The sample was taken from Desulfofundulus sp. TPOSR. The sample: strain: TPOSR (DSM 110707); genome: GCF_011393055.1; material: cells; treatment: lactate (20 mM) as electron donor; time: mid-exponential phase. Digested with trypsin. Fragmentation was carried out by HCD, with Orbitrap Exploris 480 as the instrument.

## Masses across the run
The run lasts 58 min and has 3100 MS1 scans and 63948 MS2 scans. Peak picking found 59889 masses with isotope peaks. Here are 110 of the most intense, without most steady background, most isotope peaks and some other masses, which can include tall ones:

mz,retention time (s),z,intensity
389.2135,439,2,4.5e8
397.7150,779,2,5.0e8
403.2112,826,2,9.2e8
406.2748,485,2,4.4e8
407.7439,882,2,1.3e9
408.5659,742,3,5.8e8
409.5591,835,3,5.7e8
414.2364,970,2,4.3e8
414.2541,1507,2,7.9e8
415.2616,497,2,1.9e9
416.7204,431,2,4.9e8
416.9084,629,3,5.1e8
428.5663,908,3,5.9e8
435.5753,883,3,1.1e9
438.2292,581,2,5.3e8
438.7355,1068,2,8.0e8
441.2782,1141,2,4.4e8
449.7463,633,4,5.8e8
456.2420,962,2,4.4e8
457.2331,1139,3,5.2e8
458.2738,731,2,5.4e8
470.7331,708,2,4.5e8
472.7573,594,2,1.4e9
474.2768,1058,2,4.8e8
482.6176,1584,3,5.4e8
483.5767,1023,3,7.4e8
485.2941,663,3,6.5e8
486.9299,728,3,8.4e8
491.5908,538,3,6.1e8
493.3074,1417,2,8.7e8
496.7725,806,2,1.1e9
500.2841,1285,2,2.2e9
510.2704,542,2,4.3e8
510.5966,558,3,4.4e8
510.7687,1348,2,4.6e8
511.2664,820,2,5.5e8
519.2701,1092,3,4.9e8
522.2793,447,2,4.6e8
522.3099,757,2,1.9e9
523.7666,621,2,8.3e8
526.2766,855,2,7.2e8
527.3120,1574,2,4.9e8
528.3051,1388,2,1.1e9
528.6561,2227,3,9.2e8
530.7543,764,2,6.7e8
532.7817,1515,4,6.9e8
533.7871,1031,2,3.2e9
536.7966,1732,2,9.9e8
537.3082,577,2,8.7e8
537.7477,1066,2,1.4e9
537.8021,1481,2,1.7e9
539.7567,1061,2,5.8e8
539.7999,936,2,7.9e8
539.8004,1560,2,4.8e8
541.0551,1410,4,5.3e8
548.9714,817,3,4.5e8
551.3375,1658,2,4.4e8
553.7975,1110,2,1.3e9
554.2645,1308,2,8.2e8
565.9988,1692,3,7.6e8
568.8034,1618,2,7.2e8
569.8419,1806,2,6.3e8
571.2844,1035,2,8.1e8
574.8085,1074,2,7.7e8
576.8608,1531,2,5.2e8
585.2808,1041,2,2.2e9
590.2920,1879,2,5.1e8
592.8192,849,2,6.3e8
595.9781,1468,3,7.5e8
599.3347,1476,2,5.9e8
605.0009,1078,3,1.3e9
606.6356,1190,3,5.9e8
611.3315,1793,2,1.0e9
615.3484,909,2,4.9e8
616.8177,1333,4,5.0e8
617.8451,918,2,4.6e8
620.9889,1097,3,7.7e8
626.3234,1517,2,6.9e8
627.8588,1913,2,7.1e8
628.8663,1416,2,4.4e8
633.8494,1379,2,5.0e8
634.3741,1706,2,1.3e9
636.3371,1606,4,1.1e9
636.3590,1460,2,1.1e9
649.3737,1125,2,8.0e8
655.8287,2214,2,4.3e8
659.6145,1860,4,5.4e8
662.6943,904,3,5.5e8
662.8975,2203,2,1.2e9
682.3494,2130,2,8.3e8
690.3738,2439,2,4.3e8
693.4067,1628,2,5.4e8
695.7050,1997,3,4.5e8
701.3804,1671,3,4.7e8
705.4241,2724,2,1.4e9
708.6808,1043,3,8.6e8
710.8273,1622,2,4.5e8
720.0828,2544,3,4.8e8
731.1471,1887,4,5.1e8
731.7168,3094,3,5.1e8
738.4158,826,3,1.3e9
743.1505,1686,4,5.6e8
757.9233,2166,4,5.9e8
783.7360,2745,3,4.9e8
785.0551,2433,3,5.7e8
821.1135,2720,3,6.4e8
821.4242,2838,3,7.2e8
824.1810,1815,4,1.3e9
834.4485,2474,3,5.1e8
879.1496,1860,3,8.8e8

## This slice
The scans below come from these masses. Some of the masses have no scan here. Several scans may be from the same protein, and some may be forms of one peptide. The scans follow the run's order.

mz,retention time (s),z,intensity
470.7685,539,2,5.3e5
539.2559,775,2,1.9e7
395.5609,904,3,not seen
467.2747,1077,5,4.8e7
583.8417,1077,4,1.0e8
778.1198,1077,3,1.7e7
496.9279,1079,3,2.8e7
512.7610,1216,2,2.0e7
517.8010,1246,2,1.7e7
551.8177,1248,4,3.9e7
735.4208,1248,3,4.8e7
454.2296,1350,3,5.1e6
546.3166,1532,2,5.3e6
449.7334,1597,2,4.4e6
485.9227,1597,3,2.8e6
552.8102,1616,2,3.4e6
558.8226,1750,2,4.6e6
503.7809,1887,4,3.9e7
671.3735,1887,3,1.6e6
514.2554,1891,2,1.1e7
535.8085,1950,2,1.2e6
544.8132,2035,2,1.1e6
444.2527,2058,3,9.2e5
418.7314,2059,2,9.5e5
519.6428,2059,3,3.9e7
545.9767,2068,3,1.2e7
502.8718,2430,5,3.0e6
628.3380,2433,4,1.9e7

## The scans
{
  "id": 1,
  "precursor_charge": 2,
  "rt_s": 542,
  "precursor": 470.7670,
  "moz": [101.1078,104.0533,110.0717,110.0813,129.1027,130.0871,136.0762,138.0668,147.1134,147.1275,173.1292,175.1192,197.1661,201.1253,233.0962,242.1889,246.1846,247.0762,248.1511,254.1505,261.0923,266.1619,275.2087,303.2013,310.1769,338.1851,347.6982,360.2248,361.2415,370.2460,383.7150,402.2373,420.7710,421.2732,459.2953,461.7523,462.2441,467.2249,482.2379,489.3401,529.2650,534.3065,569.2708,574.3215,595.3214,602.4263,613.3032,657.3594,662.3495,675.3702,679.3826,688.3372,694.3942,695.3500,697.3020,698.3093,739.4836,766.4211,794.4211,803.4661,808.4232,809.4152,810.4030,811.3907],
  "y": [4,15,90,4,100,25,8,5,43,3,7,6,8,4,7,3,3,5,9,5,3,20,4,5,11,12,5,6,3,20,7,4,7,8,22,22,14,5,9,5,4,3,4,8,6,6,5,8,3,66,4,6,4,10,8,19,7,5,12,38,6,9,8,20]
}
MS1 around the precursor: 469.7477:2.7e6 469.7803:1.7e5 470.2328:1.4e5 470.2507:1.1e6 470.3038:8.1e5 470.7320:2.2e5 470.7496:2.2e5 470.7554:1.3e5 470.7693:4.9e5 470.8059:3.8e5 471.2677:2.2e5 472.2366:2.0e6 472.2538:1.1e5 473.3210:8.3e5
Possible identities: {"HKTDVGGVK": "near certain"}
Matched peaks: 147.1134 y1, 246.1846 y2, 303.2013 y3, 360.2248 y4, 459.2953 y5, 574.3215 y6, 675.3702 y7, 338.1851 y7²⁺, 803.4661 y8, 402.2373 y8²⁺, 266.1619 b2, 482.2379 b4, 695.3500 b7, 794.4211 b8, 129.1027 y1-H2O, 130.0871 y1-NH3, 657.3594 y7-H2O, 248.1511 b2-H2O, 766.4211 a8, 101.1078 immonium K, 110.0717 immonium H

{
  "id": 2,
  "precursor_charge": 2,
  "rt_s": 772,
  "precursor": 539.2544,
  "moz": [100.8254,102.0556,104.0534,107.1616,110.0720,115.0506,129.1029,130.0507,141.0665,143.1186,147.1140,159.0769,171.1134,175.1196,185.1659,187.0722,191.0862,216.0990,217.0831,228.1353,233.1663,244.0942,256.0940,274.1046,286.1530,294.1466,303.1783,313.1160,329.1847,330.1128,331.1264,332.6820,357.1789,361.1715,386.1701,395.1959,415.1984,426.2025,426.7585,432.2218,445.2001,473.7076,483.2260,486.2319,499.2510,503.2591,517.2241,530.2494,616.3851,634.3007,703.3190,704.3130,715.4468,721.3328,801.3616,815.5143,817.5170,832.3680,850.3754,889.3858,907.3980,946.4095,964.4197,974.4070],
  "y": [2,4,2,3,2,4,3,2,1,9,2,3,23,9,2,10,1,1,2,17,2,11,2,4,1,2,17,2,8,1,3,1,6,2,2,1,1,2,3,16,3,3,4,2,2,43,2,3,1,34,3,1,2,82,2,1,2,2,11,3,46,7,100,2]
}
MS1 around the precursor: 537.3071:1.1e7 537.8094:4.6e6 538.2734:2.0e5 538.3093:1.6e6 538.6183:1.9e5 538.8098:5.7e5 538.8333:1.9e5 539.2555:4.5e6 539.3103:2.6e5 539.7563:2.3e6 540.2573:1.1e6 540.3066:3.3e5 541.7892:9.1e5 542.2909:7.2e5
Possible identities: {"LGGESMAEGAR": "near certain"}
Matched peaks: 175.1196 y1, 303.1783 y3, 432.2218 y4, 503.2591 y5, 634.3007 y6, 721.3328 y7, 361.1715 y7²⁺, 850.3754 y8, 907.3980 y9, 964.4197 y10, 171.1134 b2, 228.1353 b3, 357.1789 b4, 286.1530 y3-NH3, 415.1984 y4-NH3, 486.2319 y5-NH3, 703.3190 y7-H2O, 704.3130 y7-NH3, 832.3680 y8-H2O, 889.3858 y9-H2O, 445.2001 y9-H2O²⁺, 946.4095 y10-H2O, 473.7076 y10-H2O²⁺, 426.2025 b5-H2O, 143.1186 a2, 329.1847 a4, 530.2494 parent-H2O²⁺, 115.0506 internal-GG, 159.0769 internal-GE-CO, 187.0722 internal-GE, 217.0831 internal-ES, 244.0942 internal-GGE, 256.0940 internal-GES-H2O, 274.1046 internal-GES, 331.1264 internal-GGES, 102.0556 immonium E, 104.0534 immonium M

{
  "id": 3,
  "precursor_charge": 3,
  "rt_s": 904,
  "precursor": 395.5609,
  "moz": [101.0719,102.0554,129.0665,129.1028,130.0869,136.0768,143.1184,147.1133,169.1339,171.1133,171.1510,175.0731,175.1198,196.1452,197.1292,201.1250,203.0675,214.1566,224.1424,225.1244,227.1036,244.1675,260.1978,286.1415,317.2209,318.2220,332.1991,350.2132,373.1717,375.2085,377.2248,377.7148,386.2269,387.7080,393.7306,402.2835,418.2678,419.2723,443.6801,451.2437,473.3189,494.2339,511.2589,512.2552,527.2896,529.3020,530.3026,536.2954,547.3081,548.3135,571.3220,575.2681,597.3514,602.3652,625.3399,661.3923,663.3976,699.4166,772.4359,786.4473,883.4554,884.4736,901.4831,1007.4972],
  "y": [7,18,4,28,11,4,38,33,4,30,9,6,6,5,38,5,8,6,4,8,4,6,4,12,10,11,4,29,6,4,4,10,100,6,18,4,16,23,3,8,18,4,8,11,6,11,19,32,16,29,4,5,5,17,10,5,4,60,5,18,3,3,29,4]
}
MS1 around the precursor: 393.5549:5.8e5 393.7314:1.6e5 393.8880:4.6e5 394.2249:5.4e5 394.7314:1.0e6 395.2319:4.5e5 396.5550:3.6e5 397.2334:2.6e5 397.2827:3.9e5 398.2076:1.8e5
Possible identities: {"IGLDSPEAVRK": "near certain"}
Matched peaks: 147.1133 y1, 402.2835 y3, 473.3189 y4, 602.3652 y5, 699.4166 y6, 350.2132 y6²⁺, 786.4473 y7, 393.7306 y7²⁺, 901.4831 y8, 451.2437 y8²⁺, 536.2954 y10²⁺, 171.1133 b2, 129.1028 y1-H2O, 130.0869 y1-NH3, 883.4554 y8-H2O, 527.2896 y10-H2O²⁺, 143.1184 a2, 175.0731 internal-DS-CO, 203.0675 internal-DS, 227.1036 internal-PE, 286.1415 internal-GLD, 373.1717 internal-GLDS, 102.0554 immonium E

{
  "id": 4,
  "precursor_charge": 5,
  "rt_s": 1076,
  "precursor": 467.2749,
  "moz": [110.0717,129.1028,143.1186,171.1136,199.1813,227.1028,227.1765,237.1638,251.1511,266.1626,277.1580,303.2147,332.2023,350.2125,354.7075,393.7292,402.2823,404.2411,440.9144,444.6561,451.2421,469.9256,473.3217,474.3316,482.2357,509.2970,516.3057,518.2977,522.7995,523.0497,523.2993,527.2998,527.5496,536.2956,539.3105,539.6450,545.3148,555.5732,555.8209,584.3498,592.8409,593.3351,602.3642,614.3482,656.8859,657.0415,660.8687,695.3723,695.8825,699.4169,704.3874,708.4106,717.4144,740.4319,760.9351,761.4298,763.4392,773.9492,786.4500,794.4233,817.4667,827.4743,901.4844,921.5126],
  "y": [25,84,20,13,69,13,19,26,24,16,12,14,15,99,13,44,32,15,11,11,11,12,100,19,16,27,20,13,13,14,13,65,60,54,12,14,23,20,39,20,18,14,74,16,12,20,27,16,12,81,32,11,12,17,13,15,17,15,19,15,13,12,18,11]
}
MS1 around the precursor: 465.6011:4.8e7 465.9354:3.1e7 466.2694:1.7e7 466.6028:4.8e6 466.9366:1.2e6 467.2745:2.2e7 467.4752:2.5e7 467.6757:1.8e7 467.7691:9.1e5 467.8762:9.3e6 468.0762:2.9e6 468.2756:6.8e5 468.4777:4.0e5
Against scan 3, the neutral mass is about 1147.68 Da heavier. Recurring here: scan 3's y5, y6, y6²⁺, y7, y7²⁺, y8, y8²⁺ and y10²⁺.
Possible identities: {"ILHKTDVGGVKIGLDSPEAVRK": "near certain"}
Matched peaks: 303.2147 y2, 402.2823 y3, 473.3217 y4, 237.1638 y4²⁺, 602.3642 y5, 699.4169 y6, 350.2125 y6²⁺, 786.4500 y7, 393.7292 y7²⁺, 901.4844 y8, 451.2421 y8²⁺, 536.2956 y10²⁺, 592.8409 y11²⁺, 656.8859 y12²⁺, 763.4392 y15²⁺, 509.2970 y15³⁺, 614.3482 y18³⁺, 657.0415 y19³⁺, 740.4319 y21³⁺, 444.6561 y21⁵⁺, 227.1765 b2, 708.4106 b6, 354.7075 b6²⁺, 404.2411 b7²⁺, 921.5126 b9, 773.9492 b15²⁺, 516.3057 b15³⁺, 817.4667 b16²⁺, 545.3148 b16³⁺, 129.1028 y1-H2O, 584.3498 y5-H2O, 199.1813 a2, 143.1186 internal-IG-CO, 171.1136 internal-IG, 227.1028 internal-PE, 251.1511 internal-LH, 266.1626 internal-HK, 482.2357 internal-HKTD, 110.0717 immonium H

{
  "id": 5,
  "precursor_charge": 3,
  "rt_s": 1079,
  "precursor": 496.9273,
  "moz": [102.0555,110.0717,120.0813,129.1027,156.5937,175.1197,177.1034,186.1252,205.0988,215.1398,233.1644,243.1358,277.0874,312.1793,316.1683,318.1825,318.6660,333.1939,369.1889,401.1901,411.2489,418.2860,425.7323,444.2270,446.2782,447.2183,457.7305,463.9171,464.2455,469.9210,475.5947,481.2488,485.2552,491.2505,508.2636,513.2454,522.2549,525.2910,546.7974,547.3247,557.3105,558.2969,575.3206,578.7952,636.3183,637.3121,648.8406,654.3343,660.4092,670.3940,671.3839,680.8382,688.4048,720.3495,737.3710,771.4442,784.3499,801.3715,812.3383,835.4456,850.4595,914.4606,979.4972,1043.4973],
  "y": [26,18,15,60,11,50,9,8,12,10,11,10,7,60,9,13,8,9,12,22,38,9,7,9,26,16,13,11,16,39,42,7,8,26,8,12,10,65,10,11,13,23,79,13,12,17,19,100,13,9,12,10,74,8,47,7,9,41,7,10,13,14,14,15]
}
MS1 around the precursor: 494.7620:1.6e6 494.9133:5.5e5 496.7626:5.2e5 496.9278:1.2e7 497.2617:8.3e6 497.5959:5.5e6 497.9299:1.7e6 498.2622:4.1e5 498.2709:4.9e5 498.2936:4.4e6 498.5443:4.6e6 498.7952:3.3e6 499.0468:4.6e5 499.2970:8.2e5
Possible identities: {"KGFIEIM[Oxidation]ENVHR": "near certain"}
Matched peaks: 175.1197 y1, 312.1793 y2, 156.5937 y2²⁺, 411.2489 y3, 525.2910 y4, 654.3343 y5, 801.3715 y6, 401.1901 y6²⁺, 914.4606 y7, 457.7305 y7²⁺, 1043.4973 y8, 522.2549 y8²⁺, 578.7952 y9²⁺, 680.8382 y11²⁺, 186.1252 b2, 333.1939 b3, 446.2782 b4, 575.3206 b5, 688.4048 b6, 835.4456 b7, 508.2636 y4-NH3, 636.3183 y5-H2O, 637.3121 y5-NH3, 318.6660 y5-H2O²⁺, 737.3710 y6-CH4SO, 784.3499 y6-NH3, 369.1889 y6-CH4SO²⁺, 850.4595 y7-CH4SO, 425.7323 y7-CH4SO²⁺, 979.4972 y8-CH4SO, 513.2454 y8-H2O²⁺, 546.7974 y9-CH4SO²⁺, 648.8406 y11-CH4SO²⁺, 316.1683 b3-NH3, 557.3105 b5-H2O, 558.2969 b5-NH3, 670.3940 b6-H2O, 671.3839 b6-NH3, 771.4442 b7-CH4SO, 418.2860 a4, 547.3247 a5, 660.4092 a6, 475.5947 parent-CH4SO³⁺, 491.2505 parent-NH3³⁺, 177.1034 internal-GF-CO, 205.0988 internal-GF, 215.1398 internal-IE-CO, 243.1358 internal-IE, 277.0874 internal-M[Oxidation]E, 318.1825 internal-GFI, 102.0555 immonium E, 110.0717 immonium H, 120.0813 immonium F

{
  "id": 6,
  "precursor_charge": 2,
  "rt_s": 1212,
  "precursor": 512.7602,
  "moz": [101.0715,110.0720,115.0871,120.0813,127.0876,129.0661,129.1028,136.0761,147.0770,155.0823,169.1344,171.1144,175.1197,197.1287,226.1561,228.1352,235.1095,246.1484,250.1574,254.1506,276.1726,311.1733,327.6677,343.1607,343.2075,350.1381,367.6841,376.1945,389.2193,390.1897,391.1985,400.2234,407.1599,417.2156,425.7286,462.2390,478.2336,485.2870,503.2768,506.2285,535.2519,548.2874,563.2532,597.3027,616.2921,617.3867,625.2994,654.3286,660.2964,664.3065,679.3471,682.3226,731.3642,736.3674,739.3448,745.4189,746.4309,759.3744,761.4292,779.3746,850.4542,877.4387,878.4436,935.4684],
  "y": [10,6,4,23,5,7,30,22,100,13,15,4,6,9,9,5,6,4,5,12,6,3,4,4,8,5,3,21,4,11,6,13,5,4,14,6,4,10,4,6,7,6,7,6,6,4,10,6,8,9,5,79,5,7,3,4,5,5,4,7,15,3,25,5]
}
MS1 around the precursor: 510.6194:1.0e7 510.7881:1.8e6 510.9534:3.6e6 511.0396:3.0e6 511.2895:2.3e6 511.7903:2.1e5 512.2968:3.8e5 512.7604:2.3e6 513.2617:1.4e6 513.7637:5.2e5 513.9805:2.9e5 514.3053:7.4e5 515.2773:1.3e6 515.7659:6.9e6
Possible identities: none found

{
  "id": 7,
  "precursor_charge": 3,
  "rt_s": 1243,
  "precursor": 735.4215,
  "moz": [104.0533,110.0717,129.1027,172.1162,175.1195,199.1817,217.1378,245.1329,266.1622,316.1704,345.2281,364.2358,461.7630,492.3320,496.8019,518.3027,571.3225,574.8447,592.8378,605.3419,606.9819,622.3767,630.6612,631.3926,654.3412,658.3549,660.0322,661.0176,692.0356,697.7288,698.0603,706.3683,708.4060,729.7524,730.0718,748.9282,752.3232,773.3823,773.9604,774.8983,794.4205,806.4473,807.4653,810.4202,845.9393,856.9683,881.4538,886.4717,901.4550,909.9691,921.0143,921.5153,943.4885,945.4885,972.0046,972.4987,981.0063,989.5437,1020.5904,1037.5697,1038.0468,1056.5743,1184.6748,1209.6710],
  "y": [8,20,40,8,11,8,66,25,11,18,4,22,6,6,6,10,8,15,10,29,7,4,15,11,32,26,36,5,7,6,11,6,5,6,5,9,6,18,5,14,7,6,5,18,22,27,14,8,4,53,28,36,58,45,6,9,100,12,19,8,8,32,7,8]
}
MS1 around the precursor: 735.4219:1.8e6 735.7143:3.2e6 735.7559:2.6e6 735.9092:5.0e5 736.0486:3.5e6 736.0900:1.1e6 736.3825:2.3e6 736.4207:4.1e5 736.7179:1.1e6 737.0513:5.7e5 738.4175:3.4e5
Against scan 4, this peptide measures about 128.10 Da lighter. The peaks in common include that scan's b6, b9 and b15²⁺. Moved by the same mass: scan 4's y2 to 175.1195 (y1 here), y4 to 345.2281 (y3 here), y6 to 571.3225 (y5 here), y7 to 658.3549 (y6 here), y8 to 773.3823 (y7 here).
Possible identities: {"ILHKTDVGGVKIGLDSPEAVR": "near certain"}
Matched peaks: 175.1195 y1, 345.2281 y3, 571.3225 y5, 658.3549 y6, 773.3823 y7, 886.4717 y8, 943.4885 y9, 1056.5743 y10, 1184.6748 y11, 592.8378 y11²⁺, 748.9282 y15²⁺, 806.4473 y16²⁺, 856.9683 y17²⁺, 921.0143 y18²⁺, 989.5437 y19²⁺, 660.0322 y19³⁺, 697.7288 y20³⁺, 364.2358 b3, 492.3320 b4, 708.4060 b6, 921.5153 b9, 1020.5904 b10, 574.8447 b11²⁺, 631.3926 b12²⁺, 773.9604 b15²⁺, 1037.5697 y20-NH3²⁺, 622.3767 b12-H2O²⁺, 199.1817 a2, 729.7524 parent-NH3³⁺, 110.0717 immonium H, 698.0603 y20³⁺ iso1

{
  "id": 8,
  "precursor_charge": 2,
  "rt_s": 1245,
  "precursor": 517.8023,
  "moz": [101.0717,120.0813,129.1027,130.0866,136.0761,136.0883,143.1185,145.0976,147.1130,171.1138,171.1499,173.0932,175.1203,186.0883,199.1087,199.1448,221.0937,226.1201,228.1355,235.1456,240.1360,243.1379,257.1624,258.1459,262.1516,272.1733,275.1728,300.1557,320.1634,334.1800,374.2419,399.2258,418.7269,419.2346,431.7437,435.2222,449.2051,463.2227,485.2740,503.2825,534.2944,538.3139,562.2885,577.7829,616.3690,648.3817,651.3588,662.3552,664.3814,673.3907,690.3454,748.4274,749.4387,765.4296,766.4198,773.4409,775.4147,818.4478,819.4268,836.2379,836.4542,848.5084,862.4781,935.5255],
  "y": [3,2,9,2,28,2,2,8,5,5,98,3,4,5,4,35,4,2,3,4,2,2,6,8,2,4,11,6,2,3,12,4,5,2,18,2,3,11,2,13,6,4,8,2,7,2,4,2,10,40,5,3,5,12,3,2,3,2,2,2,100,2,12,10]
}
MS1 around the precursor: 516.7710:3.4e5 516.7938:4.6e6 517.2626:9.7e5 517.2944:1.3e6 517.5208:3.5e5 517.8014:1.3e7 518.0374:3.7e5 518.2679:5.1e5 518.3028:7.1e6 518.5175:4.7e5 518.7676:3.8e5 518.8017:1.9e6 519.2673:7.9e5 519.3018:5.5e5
Possible identities: {"VVYGIEVQK": "near certain"}
Matched peaks: 147.1130 y1, 275.1728 y2, 374.2419 y3, 503.2825 y4, 616.3690 y5, 673.3907 y6, 836.4542 y7, 418.7269 y7²⁺, 935.5255 y8, 199.1448 b2, 419.2346 b4, 129.1027 y1-H2O, 130.0866 y1-NH3, 257.1624 y2-H2O, 258.1459 y2-NH3, 485.2740 y4-H2O, 243.1379 y4-H2O²⁺, 818.4478 y7-H2O, 819.4268 y7-NH3, 171.1499 a2, 143.1185 internal-GI-CO, 171.1138 internal-GI, 221.0937 internal-YG, 228.1355 internal-VQ, 300.1557 internal-GIE, 320.1634 internal-VYG, 334.1800 internal-YGI, 399.2258 internal-GIEV, 463.2227 internal-YGIE, 101.0717 immonium Q, 136.0761 immonium Y

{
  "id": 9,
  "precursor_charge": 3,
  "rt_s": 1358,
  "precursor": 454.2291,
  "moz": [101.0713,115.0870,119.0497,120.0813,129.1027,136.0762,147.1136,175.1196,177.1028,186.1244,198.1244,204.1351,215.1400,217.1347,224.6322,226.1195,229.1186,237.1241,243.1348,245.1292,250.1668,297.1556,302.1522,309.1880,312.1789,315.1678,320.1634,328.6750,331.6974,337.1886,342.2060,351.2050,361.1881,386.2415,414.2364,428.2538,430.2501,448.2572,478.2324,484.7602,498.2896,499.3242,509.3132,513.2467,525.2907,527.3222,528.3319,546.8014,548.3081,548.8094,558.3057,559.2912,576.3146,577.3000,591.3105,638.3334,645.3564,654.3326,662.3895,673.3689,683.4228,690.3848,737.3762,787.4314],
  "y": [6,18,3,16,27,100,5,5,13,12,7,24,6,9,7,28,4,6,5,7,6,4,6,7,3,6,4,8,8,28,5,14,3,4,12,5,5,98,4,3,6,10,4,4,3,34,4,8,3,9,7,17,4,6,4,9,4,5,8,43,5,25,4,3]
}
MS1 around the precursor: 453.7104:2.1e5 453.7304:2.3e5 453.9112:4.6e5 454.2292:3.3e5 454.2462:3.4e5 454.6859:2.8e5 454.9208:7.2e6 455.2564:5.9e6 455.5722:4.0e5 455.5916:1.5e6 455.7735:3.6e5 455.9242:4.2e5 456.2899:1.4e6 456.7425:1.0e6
Compared with scan 5, the neutral mass is about 128.09 Da lighter. Shared peaks include that scan's y1, y2, y4 and y5.
Possible identities: {"GFIEIM[Oxidation]ENVHR": "very likely"}
Matched peaks: 175.1196 y1, 312.1789 y2, 525.2907 y4, 654.3326 y5, 513.2467 y8-H2O²⁺, 177.1028 a2, 120.0813 immonium F
Probable co-eluting peptide: GKEVLYPQPFGK, 3+, precursor 454.92. Ions: 147.1136 y1, 186.1244 b2, 204.1351 y2, 315.1678 b3, 351.2050 y3, 414.2364 b4, 448.2572 y4, 527.3222 b5, 576.3146 y5, 673.3689 y6, 690.3848 b6, 787.4314 b7

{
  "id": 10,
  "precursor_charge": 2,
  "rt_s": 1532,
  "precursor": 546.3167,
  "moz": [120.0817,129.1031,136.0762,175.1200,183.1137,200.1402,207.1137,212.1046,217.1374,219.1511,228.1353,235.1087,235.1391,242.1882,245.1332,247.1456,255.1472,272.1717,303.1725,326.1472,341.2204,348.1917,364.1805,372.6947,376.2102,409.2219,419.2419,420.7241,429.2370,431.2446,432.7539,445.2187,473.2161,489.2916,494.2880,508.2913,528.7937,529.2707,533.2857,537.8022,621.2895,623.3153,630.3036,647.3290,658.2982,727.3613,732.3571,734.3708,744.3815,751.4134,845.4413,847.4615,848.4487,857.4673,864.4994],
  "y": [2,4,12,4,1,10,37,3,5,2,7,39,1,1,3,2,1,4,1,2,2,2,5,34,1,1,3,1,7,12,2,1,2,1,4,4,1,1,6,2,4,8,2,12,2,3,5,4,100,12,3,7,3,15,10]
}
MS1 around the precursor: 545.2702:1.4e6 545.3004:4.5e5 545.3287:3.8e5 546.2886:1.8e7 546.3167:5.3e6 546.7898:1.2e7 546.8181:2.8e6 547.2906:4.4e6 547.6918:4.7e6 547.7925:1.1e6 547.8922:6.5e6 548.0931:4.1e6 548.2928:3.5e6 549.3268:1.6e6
Possible identities: {"NLLKDVSFR": "near certain"}
Matched peaks: 175.1200 y1, 409.2219 y3, 508.2913 y4, 623.3153 y5, 751.4134 y6, 376.2102 y6²⁺, 864.4994 y7, 432.7539 y7²⁺, 489.2916 y8²⁺, 228.1353 b2, 341.2204 b3, 200.1402 a2, 537.8022 parent-NH3²⁺, 120.0817 immonium F

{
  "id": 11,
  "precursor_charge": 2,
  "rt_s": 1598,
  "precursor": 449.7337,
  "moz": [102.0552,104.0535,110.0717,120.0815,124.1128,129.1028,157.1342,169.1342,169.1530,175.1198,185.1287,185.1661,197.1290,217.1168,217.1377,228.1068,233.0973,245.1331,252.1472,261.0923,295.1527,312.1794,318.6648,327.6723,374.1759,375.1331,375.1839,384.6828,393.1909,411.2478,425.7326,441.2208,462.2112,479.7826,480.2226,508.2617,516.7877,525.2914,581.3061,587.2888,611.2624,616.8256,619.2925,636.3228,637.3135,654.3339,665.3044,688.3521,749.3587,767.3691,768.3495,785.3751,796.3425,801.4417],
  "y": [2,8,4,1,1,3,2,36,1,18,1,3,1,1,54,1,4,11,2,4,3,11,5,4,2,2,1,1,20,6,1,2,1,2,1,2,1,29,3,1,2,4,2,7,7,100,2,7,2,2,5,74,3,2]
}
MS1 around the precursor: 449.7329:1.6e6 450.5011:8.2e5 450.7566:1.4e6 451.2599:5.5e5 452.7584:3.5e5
Relative to scan 9, this peptide measures about 462.21 Da lighter. Shared peaks include that scan's y1, y2, y4 and y5.
Possible identities: {"IMENVHR": "near certain"}
Matched peaks: 175.1198 y1, 312.1794 y2, 411.2478 y3, 525.2914 y4, 654.3339 y5, 327.6723 y5²⁺, 785.3751 y6, 393.1909 y6²⁺, 245.1331 b2, 374.1759 b3, 587.2888 b5, 295.1527 y2-NH3, 508.2617 y4-NH3, 636.3228 y5-H2O, 637.3135 y5-NH3, 318.6648 y5-H2O²⁺, 767.3691 y6-H2O, 768.3495 y6-NH3, 217.1377 a2, 441.2208 parent-NH3²⁺, 233.0973 internal-ME-CO, 261.0923 internal-ME, 375.1331 internal-MEN, 480.2226 internal-ENVH, 102.0552 immonium E, 104.0535 immonium M, 110.0717 immonium H

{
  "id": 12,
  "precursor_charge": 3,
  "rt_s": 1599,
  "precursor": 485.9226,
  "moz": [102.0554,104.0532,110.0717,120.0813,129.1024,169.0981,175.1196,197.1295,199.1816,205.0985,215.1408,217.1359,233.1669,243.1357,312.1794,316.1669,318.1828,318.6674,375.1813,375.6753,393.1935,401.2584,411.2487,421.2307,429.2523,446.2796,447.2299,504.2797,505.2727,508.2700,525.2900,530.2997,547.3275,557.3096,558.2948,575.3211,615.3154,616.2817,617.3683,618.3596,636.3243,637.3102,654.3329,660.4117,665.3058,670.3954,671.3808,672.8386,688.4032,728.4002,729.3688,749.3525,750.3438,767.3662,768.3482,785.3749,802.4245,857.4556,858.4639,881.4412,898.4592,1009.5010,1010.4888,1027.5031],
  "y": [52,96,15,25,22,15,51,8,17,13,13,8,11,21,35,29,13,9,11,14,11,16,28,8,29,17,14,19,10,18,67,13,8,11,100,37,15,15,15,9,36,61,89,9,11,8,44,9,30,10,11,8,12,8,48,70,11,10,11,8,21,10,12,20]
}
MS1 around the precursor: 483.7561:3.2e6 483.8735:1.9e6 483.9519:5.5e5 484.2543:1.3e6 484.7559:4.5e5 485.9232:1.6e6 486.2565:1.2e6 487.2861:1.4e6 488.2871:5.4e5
Possible identities: unknown

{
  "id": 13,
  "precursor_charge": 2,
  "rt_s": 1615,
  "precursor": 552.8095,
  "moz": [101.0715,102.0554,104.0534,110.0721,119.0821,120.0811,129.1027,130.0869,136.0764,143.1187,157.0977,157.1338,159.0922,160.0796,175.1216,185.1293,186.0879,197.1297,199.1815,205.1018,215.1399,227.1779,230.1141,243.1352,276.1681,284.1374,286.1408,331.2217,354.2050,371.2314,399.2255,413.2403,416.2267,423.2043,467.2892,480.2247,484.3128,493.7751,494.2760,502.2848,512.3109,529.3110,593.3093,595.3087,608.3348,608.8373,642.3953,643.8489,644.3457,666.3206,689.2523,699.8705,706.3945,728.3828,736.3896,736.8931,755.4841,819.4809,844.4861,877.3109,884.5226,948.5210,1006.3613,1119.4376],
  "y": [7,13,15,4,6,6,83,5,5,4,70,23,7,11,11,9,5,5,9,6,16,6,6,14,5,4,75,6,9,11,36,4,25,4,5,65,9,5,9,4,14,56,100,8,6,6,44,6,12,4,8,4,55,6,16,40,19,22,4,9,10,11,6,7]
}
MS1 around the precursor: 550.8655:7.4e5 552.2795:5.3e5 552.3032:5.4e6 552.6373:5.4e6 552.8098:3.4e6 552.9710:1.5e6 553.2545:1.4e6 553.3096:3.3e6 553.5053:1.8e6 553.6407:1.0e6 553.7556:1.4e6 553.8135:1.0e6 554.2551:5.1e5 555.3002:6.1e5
Possible identities: {"GVELIIGM[Oxidation]TR": "near certain"}
Matched peaks: 175.1216 y1, 276.1681 y2, 423.2043 y3, 480.2247 y4, 593.3093 y5, 706.3945 y6, 819.4809 y7, 948.5210 y8, 157.0977 b2, 286.1408 b3, 399.2255 b4, 512.3109 b5, 416.2267 y4-CH4SO, 529.3110 y5-CH4SO, 642.3953 y6-CH4SO, 755.4841 y7-CH4SO, 884.5226 y8-CH4SO, 129.1027 a2, 371.2314 a4, 484.3128 a5, 199.1815 internal-LI-CO, 215.1399 internal-EL-CO, 227.1779 internal-LI, 243.1352 internal-EL, 102.0554 immonium E, 104.0534 immonium M

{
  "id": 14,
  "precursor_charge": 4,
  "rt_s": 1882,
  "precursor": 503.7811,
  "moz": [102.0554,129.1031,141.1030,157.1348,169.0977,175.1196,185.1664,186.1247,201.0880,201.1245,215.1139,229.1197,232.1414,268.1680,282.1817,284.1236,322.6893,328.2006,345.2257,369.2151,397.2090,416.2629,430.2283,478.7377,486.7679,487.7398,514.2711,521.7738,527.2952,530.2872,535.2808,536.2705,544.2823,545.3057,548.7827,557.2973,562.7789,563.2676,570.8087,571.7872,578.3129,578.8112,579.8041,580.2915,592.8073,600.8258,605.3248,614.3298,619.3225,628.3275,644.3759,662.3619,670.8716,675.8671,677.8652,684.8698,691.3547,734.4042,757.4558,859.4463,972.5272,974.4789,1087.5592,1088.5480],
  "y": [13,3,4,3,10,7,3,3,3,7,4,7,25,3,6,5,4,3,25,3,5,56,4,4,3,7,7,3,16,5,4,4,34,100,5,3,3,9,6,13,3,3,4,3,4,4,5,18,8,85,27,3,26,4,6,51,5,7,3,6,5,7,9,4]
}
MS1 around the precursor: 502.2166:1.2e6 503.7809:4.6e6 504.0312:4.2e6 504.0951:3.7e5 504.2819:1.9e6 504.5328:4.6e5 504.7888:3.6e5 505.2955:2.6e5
Possible identities: {"GYRGEKPADLPALVEAIGR": "near certain"}
Matched peaks: 175.1196 y1, 232.1414 y2, 345.2257 y3, 416.2629 y4, 545.3057 y5, 644.3759 y6, 322.6893 y6²⁺, 757.4558 y7, 691.3547 b6, 859.4463 b8, 430.2283 b8²⁺, 974.4789 b9, 487.7398 b9²⁺, 1087.5592 b10, 544.2823 b10²⁺, 592.8073 b11²⁺, 628.3275 b12²⁺, 684.8698 b13²⁺, 734.4042 b14²⁺, 215.1139 y2-NH3, 328.2006 y3-NH3, 527.2952 y5-H2O, 478.7377 b9-H2O²⁺, 535.2808 b10-H2O²⁺, 619.3225 b12-H2O²⁺, 675.8671 b13-H2O²⁺, 141.1030 internal-PA-CO, 169.0977 internal-PA, 201.0880 internal-EA, 201.1245 internal-DL-CO, 229.1197 internal-DL, 282.1817 internal-LPA, 284.1236 internal-PAD, 397.2090 internal-PADL, 102.0554 immonium E

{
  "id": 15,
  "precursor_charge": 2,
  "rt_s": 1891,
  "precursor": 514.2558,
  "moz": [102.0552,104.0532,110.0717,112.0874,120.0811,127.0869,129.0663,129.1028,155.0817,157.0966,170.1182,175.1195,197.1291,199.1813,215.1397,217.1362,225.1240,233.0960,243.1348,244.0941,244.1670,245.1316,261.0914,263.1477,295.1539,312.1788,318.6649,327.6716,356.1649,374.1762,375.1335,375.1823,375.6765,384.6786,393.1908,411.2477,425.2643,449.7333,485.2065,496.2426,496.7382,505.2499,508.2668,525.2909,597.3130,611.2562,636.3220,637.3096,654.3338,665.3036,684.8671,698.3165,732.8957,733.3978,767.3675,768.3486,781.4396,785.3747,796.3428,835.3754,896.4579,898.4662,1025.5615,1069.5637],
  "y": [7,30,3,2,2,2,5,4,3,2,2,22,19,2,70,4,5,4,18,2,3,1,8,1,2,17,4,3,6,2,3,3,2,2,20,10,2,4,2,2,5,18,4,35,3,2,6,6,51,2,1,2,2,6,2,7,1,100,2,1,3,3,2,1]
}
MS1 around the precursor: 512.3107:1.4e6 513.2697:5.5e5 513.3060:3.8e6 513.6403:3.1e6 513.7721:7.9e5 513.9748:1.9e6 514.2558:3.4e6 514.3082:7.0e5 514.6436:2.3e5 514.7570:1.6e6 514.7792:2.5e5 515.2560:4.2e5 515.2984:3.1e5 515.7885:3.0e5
Relative to scan 11, the neutral mass is about 129.04 Da heavier. Shared peaks include scan 11's y1, y2, y3, y4, y5, y5²⁺, y6 and y6²⁺. Shifted by that mass: that scan's b2 to 374.1762 (b3 here).
Possible identities: {"EIMENVHR": "near certain"}
Matched peaks: 175.1195 y1, 312.1788 y2, 411.2477 y3, 525.2909 y4, 263.1477 y4²⁺, 654.3338 y5, 327.6716 y5²⁺, 785.3747 y6, 393.1908 y6²⁺, 898.4662 y7, 449.7333 y7²⁺, 243.1348 b2, 374.1762 b3, 295.1539 y2-NH3, 508.2668 y4-NH3, 636.3220 y5-H2O, 637.3096 y5-NH3, 318.6649 y5-H2O²⁺, 767.3675 y6-H2O, 768.3486 y6-NH3, 384.6786 y6-NH3²⁺, 225.1240 b2-H2O, 356.1649 b3-H2O, 485.2065 b4-H2O, 698.3165 b6-H2O, 835.3754 b7-H2O, 102.0552 a1, 215.1397 a2, 505.2499 parent-H2O²⁺, 217.1362 internal-IM-CO, 233.0960 internal-ME-CO, 244.0941 internal-EN, 245.1316 internal-IM, 261.0914 internal-ME, 375.1335 internal-MEN, 104.0532 immonium M, 110.0717 immonium H, 112.0874 immonium R-NH3

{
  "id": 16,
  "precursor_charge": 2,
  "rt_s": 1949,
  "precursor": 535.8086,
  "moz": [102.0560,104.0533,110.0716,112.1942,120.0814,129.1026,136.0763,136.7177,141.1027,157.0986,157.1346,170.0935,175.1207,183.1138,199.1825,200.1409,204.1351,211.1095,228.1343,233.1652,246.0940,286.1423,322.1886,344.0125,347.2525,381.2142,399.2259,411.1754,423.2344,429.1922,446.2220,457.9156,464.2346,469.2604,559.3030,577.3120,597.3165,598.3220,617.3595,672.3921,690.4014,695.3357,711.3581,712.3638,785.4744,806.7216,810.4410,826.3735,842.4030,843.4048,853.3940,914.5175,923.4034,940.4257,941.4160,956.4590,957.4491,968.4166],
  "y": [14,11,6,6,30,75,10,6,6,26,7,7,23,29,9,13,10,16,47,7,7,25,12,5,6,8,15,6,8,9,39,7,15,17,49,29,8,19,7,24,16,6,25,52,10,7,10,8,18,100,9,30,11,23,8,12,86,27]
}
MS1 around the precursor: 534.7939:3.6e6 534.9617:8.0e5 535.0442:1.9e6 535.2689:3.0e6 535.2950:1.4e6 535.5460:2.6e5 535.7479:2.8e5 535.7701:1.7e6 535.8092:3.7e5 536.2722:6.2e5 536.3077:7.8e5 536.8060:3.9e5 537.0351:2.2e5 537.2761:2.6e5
Possible identities: unassigned

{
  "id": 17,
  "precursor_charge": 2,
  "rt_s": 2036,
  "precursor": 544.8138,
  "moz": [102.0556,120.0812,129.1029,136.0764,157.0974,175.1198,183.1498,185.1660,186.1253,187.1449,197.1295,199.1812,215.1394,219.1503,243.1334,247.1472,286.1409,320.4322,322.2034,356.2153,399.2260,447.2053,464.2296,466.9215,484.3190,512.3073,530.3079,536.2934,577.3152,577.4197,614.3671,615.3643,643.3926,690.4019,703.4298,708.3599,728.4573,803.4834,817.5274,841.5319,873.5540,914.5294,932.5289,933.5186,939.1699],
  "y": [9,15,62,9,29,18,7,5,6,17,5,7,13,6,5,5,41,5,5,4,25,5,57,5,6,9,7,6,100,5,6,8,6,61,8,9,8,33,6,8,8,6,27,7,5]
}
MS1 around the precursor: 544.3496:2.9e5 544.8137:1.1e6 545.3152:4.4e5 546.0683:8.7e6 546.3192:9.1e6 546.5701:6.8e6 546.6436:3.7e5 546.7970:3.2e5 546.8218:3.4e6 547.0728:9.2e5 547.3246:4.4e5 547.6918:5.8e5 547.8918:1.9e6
Against scan 13, this peptide measures about 15.99 Da lighter. The peaks in common include that scan's b2, b3, b4, b5 and y1. Moved by the same mass: scan 13's y4 to 464.2296, y5 to 577.3152, y6 to 690.4019, y7 to 803.4834, y8 to 932.5289.
Possible identities: {"GVELIIGMTR": "near certain"}
Matched peaks: 175.1198 y1, 464.2296 y4, 577.3152 y5, 690.4019 y6, 803.4834 y7, 932.5289 y8, 157.0974 b2, 286.1409 b3, 399.2260 b4, 512.3073 b5, 447.2053 y4-NH3, 129.1029 a2, 536.2934 parent-NH3²⁺, 215.1394 internal-EL-CO, 243.1334 internal-EL, 102.0556 immonium E

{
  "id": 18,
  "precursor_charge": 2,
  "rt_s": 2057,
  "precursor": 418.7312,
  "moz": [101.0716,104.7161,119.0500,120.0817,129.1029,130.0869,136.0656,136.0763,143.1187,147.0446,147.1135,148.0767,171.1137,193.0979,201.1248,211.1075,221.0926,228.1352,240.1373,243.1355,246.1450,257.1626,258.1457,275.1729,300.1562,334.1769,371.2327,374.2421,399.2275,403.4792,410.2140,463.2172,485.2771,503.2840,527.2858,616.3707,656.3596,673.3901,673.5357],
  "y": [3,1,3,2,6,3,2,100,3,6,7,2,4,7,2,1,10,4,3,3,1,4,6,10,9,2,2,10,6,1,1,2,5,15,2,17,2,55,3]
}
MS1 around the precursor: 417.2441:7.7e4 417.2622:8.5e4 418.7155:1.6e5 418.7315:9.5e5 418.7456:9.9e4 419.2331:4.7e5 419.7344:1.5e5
Against scan 8, the neutral mass is about 198.14 Da lighter. Recurring here: that scan's y1, y2, y3, y4, y5 and y6. Shifted by that mass: that scan's b4 to 221.0926 (b2 here).
Possible identities: {"YGIEVQK": "near certain"}
Matched peaks: 147.1135 y1, 275.1729 y2, 374.2421 y3, 503.2840 y4, 616.3707 y5, 673.3901 y6, 221.0926 b2, 334.1769 b3, 463.2172 b4, 129.1029 y1-H2O, 130.0869 y1-NH3, 257.1626 y2-H2O, 258.1457 y2-NH3, 485.2771 y4-H2O, 656.3596 y6-NH3, 193.0979 a2, 410.2140 parent-NH3²⁺, 143.1187 internal-GI-CO, 171.1137 internal-GI, 228.1352 internal-VQ, 243.1355 internal-IE, 300.1562 internal-GIE, 399.2275 internal-GIEV, 101.0716 immonium Q, 136.0763 immonium Y

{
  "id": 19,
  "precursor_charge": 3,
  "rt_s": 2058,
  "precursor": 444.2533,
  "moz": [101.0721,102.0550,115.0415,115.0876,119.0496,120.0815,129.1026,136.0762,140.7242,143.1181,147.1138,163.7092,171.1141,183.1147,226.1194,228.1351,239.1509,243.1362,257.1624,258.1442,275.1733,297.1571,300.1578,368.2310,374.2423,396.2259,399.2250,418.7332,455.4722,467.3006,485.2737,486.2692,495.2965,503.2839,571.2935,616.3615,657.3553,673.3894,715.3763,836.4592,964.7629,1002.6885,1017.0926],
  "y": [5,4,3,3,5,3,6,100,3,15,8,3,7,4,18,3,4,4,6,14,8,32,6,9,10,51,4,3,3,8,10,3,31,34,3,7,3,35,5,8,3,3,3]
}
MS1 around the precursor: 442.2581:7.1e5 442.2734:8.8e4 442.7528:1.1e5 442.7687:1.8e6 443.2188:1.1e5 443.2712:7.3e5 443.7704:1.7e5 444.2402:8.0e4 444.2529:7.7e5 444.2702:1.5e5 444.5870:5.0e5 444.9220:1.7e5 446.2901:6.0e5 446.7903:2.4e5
Against scan 8, the neutral mass is about 296.15 Da heavier. Shared peaks include that scan's y1, y2, y3, y4, y5, y6, y7 and y7²⁺. Shifted by that mass: that scan's b2 to 495.2965 (b5 here), b4 to 715.3763 (b7 here).
Possible identities: {"PQAVVYGIEVQK": "near certain"}
Matched peaks: 147.1138 y1, 275.1733 y2, 374.2423 y3, 503.2839 y4, 616.3615 y5, 673.3894 y6, 836.4592 y7, 418.7332 y7²⁺, 226.1194 b2, 297.1571 b3, 396.2259 b4, 495.2965 b5, 715.3763 b7, 129.1026 y1-H2O, 257.1624 y2-H2O, 258.1442 y2-NH3, 485.2737 y4-H2O, 243.1362 y4-H2O²⁺, 368.2310 a4, 467.3006 a5, 143.1181 internal-AV-CO, 171.1141 internal-AV, 228.1351 internal-VQ, 300.1578 internal-GIE, 399.2250 internal-GIEV, 101.0721 immonium Q, 102.0550 immonium E, 136.0762 immonium Y

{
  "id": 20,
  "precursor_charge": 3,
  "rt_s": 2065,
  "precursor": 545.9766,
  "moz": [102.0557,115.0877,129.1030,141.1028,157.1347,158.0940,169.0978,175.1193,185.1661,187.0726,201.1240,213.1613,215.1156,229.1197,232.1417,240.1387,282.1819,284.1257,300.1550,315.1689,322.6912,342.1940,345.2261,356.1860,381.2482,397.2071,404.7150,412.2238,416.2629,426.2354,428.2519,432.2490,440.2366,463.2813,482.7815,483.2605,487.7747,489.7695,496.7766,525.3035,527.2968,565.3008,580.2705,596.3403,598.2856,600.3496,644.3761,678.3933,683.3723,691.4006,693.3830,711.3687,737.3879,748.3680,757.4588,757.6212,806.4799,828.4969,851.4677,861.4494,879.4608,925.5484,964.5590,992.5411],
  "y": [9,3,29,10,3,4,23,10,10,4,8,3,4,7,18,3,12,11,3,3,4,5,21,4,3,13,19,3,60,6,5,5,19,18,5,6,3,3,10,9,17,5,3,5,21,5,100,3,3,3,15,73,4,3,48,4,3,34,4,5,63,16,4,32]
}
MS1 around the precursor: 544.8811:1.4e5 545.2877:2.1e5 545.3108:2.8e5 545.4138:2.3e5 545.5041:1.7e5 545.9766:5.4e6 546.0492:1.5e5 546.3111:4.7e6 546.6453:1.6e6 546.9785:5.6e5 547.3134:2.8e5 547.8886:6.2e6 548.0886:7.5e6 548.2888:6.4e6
Relative to scan 14, this peptide measures about 376.19 Da lighter. Recurring here: scan 14's y1, y2, y3, y4, y6, y6²⁺ and y7. Moved by the same mass, divided by the ion's charge: scan 14's b6 to 315.1689 (b3 here), b8 to 483.2605 (b5 here), b9 to 598.2856 (b6 here), b10 to 711.3687 (b7 here), b10²⁺ to 356.1860 (b7²⁺ here).
Possible identities: {"GEKPADLPALVEAIGR": "near certain"}
Matched peaks: 175.1193 y1, 232.1417 y2, 345.2261 y3, 416.2629 y4, 644.3761 y6, 322.6912 y6²⁺, 757.4588 y7, 828.4969 y8, 925.5484 y9, 463.2813 y9²⁺, 187.0726 b2, 315.1689 b3, 412.2238 b4, 483.2605 b5, 598.2856 b6, 711.3687 b7, 356.1860 b7²⁺, 404.7150 b8²⁺, 879.4608 b9, 440.2366 b9²⁺, 992.5411 b10, 496.7766 b10²⁺, 158.0940 y1-NH3, 215.1156 y2-NH3, 527.2968 y5-H2O, 580.2705 b6-H2O, 861.4494 b9-H2O, 487.7747 b10-H2O²⁺, 683.3723 a7, 851.4677 a9, 141.1028 internal-PA-CO, 169.0978 internal-PA, 185.1661 internal-LV-CO, 201.1240 internal-DL-CO, 213.1613 internal-LV, 229.1197 internal-DL, 282.1819 internal-LPA, 284.1257 internal-PAD, 300.1550 internal-ADL, 381.2482 internal-PALV, 397.2071 internal-PADL, 426.2354 internal-EKPA, 565.3008 internal-PADLPA, 102.0557 immonium E

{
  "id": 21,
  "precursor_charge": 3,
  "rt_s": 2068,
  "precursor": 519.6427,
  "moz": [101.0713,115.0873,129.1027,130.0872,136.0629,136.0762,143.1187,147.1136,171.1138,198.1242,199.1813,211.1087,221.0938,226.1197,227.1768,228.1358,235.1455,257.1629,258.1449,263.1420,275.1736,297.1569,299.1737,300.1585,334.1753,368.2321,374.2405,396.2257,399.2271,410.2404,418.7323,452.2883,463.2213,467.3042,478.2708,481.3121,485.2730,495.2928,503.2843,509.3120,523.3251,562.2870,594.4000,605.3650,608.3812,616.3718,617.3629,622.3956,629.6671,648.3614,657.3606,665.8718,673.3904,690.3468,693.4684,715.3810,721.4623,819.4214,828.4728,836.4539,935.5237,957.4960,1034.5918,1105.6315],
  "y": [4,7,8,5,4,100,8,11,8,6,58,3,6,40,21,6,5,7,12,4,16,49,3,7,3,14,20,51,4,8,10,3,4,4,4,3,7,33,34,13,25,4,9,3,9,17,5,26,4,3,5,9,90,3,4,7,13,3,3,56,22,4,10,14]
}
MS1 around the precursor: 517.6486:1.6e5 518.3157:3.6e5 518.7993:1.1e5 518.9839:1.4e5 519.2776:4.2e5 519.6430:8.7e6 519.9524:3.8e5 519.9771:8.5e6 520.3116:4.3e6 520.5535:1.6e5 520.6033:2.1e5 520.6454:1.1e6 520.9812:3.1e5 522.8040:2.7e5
Against scan 19, this peptide measures about 226.17 Da heavier. The two peak together, so the shorter may have broken off the longer in the ion source. The peaks in common include that scan's y1, y2, y3, y4, y5, y6, y7 and y7²⁺. Moved by the same mass: that scan's b2 to 452.2883 (b4 here), b3 to 523.3251 (b5 here), b4 to 622.3956 (b6 here), b5 to 721.4623 (b7 here).
Possible identities: {"LLPQAVVYGIEVQK": "near certain"}
Matched peaks: 147.1136 y1, 275.1736 y2, 374.2405 y3, 503.2843 y4, 616.3718 y5, 673.3904 y6, 836.4539 y7, 418.7323 y7²⁺, 935.5237 y8, 1034.5918 y9, 1105.6315 y10, 665.8718 y12²⁺, 227.1768 b2, 452.2883 b4, 523.3251 b5, 622.3956 b6, 721.4623 b7, 129.1027 y1-H2O, 130.0872 y1-NH3, 257.1629 y2-H2O, 258.1449 y2-NH3, 485.2730 y4-H2O, 819.4214 y7-NH3, 657.3606 y12-NH3²⁺, 605.3650 b6-NH3, 199.1813 a2, 594.4000 a6, 693.4684 a7, 143.1187 internal-AV-CO, 171.1138 internal-AV, 198.1242 internal-PQ-CO, 221.0938 internal-YG, 226.1197 internal-PQ, 228.1358 internal-VQ, 235.1455 internal-VY-CO, 263.1420 internal-VY, 297.1569 internal-PQA, 299.1737 internal-QAV, 300.1585 internal-GIE, 334.1753 internal-YGI, 396.2257 internal-PQAV, 399.2271 internal-GIEV, 410.2404 internal-LPQA, 463.2213 internal-YGIE, 495.2928 internal-PQAVV, 101.0713 immonium Q, 136.0762 immonium Y

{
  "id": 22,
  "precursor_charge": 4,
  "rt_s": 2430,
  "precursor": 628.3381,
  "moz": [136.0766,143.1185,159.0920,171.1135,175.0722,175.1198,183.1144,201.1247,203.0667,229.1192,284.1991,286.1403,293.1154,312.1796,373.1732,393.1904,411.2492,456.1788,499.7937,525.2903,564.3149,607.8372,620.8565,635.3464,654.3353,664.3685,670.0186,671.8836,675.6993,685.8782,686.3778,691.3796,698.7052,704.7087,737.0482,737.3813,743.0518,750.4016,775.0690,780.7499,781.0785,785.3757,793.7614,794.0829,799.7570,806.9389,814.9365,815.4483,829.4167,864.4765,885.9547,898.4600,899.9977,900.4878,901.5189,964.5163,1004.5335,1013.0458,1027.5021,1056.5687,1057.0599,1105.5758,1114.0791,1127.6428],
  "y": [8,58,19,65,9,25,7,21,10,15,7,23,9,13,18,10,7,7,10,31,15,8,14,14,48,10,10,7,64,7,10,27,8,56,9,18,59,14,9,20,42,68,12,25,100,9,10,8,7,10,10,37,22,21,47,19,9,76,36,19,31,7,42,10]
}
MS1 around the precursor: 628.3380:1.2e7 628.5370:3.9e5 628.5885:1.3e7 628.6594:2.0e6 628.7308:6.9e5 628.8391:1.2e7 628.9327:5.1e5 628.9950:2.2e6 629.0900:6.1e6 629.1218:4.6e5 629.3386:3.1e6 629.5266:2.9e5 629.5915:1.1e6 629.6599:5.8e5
Compared with scan 3, the neutral mass is about 1325.66 Da heavier. Recurring here: scan 3's b2. Moved by the same mass, divided by the ion's charge: scan 3's y6²⁺ to 1013.0458 (y17²⁺ here), y7²⁺ to 1056.5687 (y18²⁺ here), y8²⁺ to 1114.0791 (y19²⁺ here).
Possible identities: {"IGLDSPEAVRKGFIEIMENVHR": "near certain"}
Matched peaks: 175.1198 y1, 312.1796 y2, 411.2492 y3, 525.2903 y4, 654.3353 y5, 785.3757 y6, 393.1904 y6²⁺, 898.4600 y7, 1027.5021 y8, 814.9365 y13²⁺, 864.4765 y14²⁺, 899.9977 y15²⁺, 964.5163 y16²⁺, 1013.0458 y17²⁺, 675.6993 y17³⁺, 1056.5687 y18²⁺, 704.7087 y18³⁺, 1114.0791 y19²⁺, 743.0518 y19³⁺, 780.7499 y20³⁺, 799.7570 y21³⁺, 171.1135 b2, 284.1991 b3, 685.8782 b13²⁺, 806.9389 b15²⁺, 1004.5335 y17-NH3²⁺, 143.1185 a2, 175.0722 internal-DS-CO, 201.1247 internal-LD-CO, 203.0667 internal-DS, 229.1192 internal-LD, 286.1403 internal-GLD, 373.1732 internal-GLDS, 686.3778 b13²⁺ iso1, 781.0785 y20³⁺ iso1

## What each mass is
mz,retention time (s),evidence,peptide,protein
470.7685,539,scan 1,HKTDVGGVK,Acetyltransferase (A0A1M6ELP2)
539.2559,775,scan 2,LGGESMAEGAR,Acetyltransferase (A0A1M6ELP2)
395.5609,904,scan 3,IGLDSPEAVRK,Acetyltransferase (A0A1M6ELP2)
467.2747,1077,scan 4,ILHKTDVGGVKIGLDSPEAVRK,Acetyltransferase (A0A1M6ELP2)
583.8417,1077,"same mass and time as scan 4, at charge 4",ILHKTDVGGVKIGLDSPEAVRK,Acetyltransferase (A0A1M6ELP2)
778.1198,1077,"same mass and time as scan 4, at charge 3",ILHKTDVGGVKIGLDSPEAVRK,Acetyltransferase (A0A1M6ELP2)
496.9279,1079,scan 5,KGFIEIM[Oxidation]ENVHR,Acetyltransferase (A0A1M6ELP2)
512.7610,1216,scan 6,no label,-
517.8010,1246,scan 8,VVYGIEVQK,Acetyltransferase (A0A1M6ELP2)
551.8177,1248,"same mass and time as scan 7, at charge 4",ILHKTDVGGVKIGLDSPEAVR,Acetyltransferase (A0A1M6ELP2)
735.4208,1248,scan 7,ILHKTDVGGVKIGLDSPEAVR,Acetyltransferase (A0A1M6ELP2)
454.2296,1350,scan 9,GFIEIM[Oxidation]ENVHR,Acetyltransferase (A0A1M6ELP2)
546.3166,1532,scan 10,NLLKDVSFR,Acetyltransferase (A0A1M6ELP2)
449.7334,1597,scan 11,IMENVHR,Acetyltransferase (A0A1M6ELP2)
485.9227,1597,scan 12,no label,-
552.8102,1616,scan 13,GVELIIGM[Oxidation]TR,Acetyltransferase (A0A1M6ELP2)
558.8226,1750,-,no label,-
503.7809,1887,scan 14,GYRGEKPADLPALVEAIGR,Acetyltransferase (A0A1M6ELP2)
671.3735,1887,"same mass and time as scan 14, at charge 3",GYRGEKPADLPALVEAIGR,Acetyltransferase (A0A1M6ELP2)
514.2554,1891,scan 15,EIMENVHR,Acetyltransferase (A0A1M6ELP2)
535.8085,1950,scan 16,no label,-
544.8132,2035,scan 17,GVELIIGMTR,Acetyltransferase (A0A1M6ELP2)
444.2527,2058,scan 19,PQAVVYGIEVQK,Acetyltransferase (A0A1M6ELP2)
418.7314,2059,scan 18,YGIEVQK,Acetyltransferase (A0A1M6ELP2)
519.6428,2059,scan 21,LLPQAVVYGIEVQK,Acetyltransferase (A0A1M6ELP2)
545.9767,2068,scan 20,GEKPADLPALVEAIGR,Acetyltransferase (A0A1M6ELP2)
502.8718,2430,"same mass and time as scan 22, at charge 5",IGLDSPEAVRKGFIEIMENVHR,Acetyltransferase (A0A1M6ELP2)
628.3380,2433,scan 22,IGLDSPEAVRKGFIEIMENVHR,Acetyltransferase (A0A1M6ELP2)

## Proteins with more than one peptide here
- Scans 1, 2, 3, 4, 5, 7, 8, 9, 10, 11, 13, 14, 15, 17, 18, 19, 20, 21 and 22: 18 peptides of Acetyltransferase (SAMN02745219_01243, A0A1M6ELP2, Desulfofundulus thermosubterraneus). These scans cover residues 384-394, 506-552, 557-566, 584-592 and 617-635 of its 671 residues.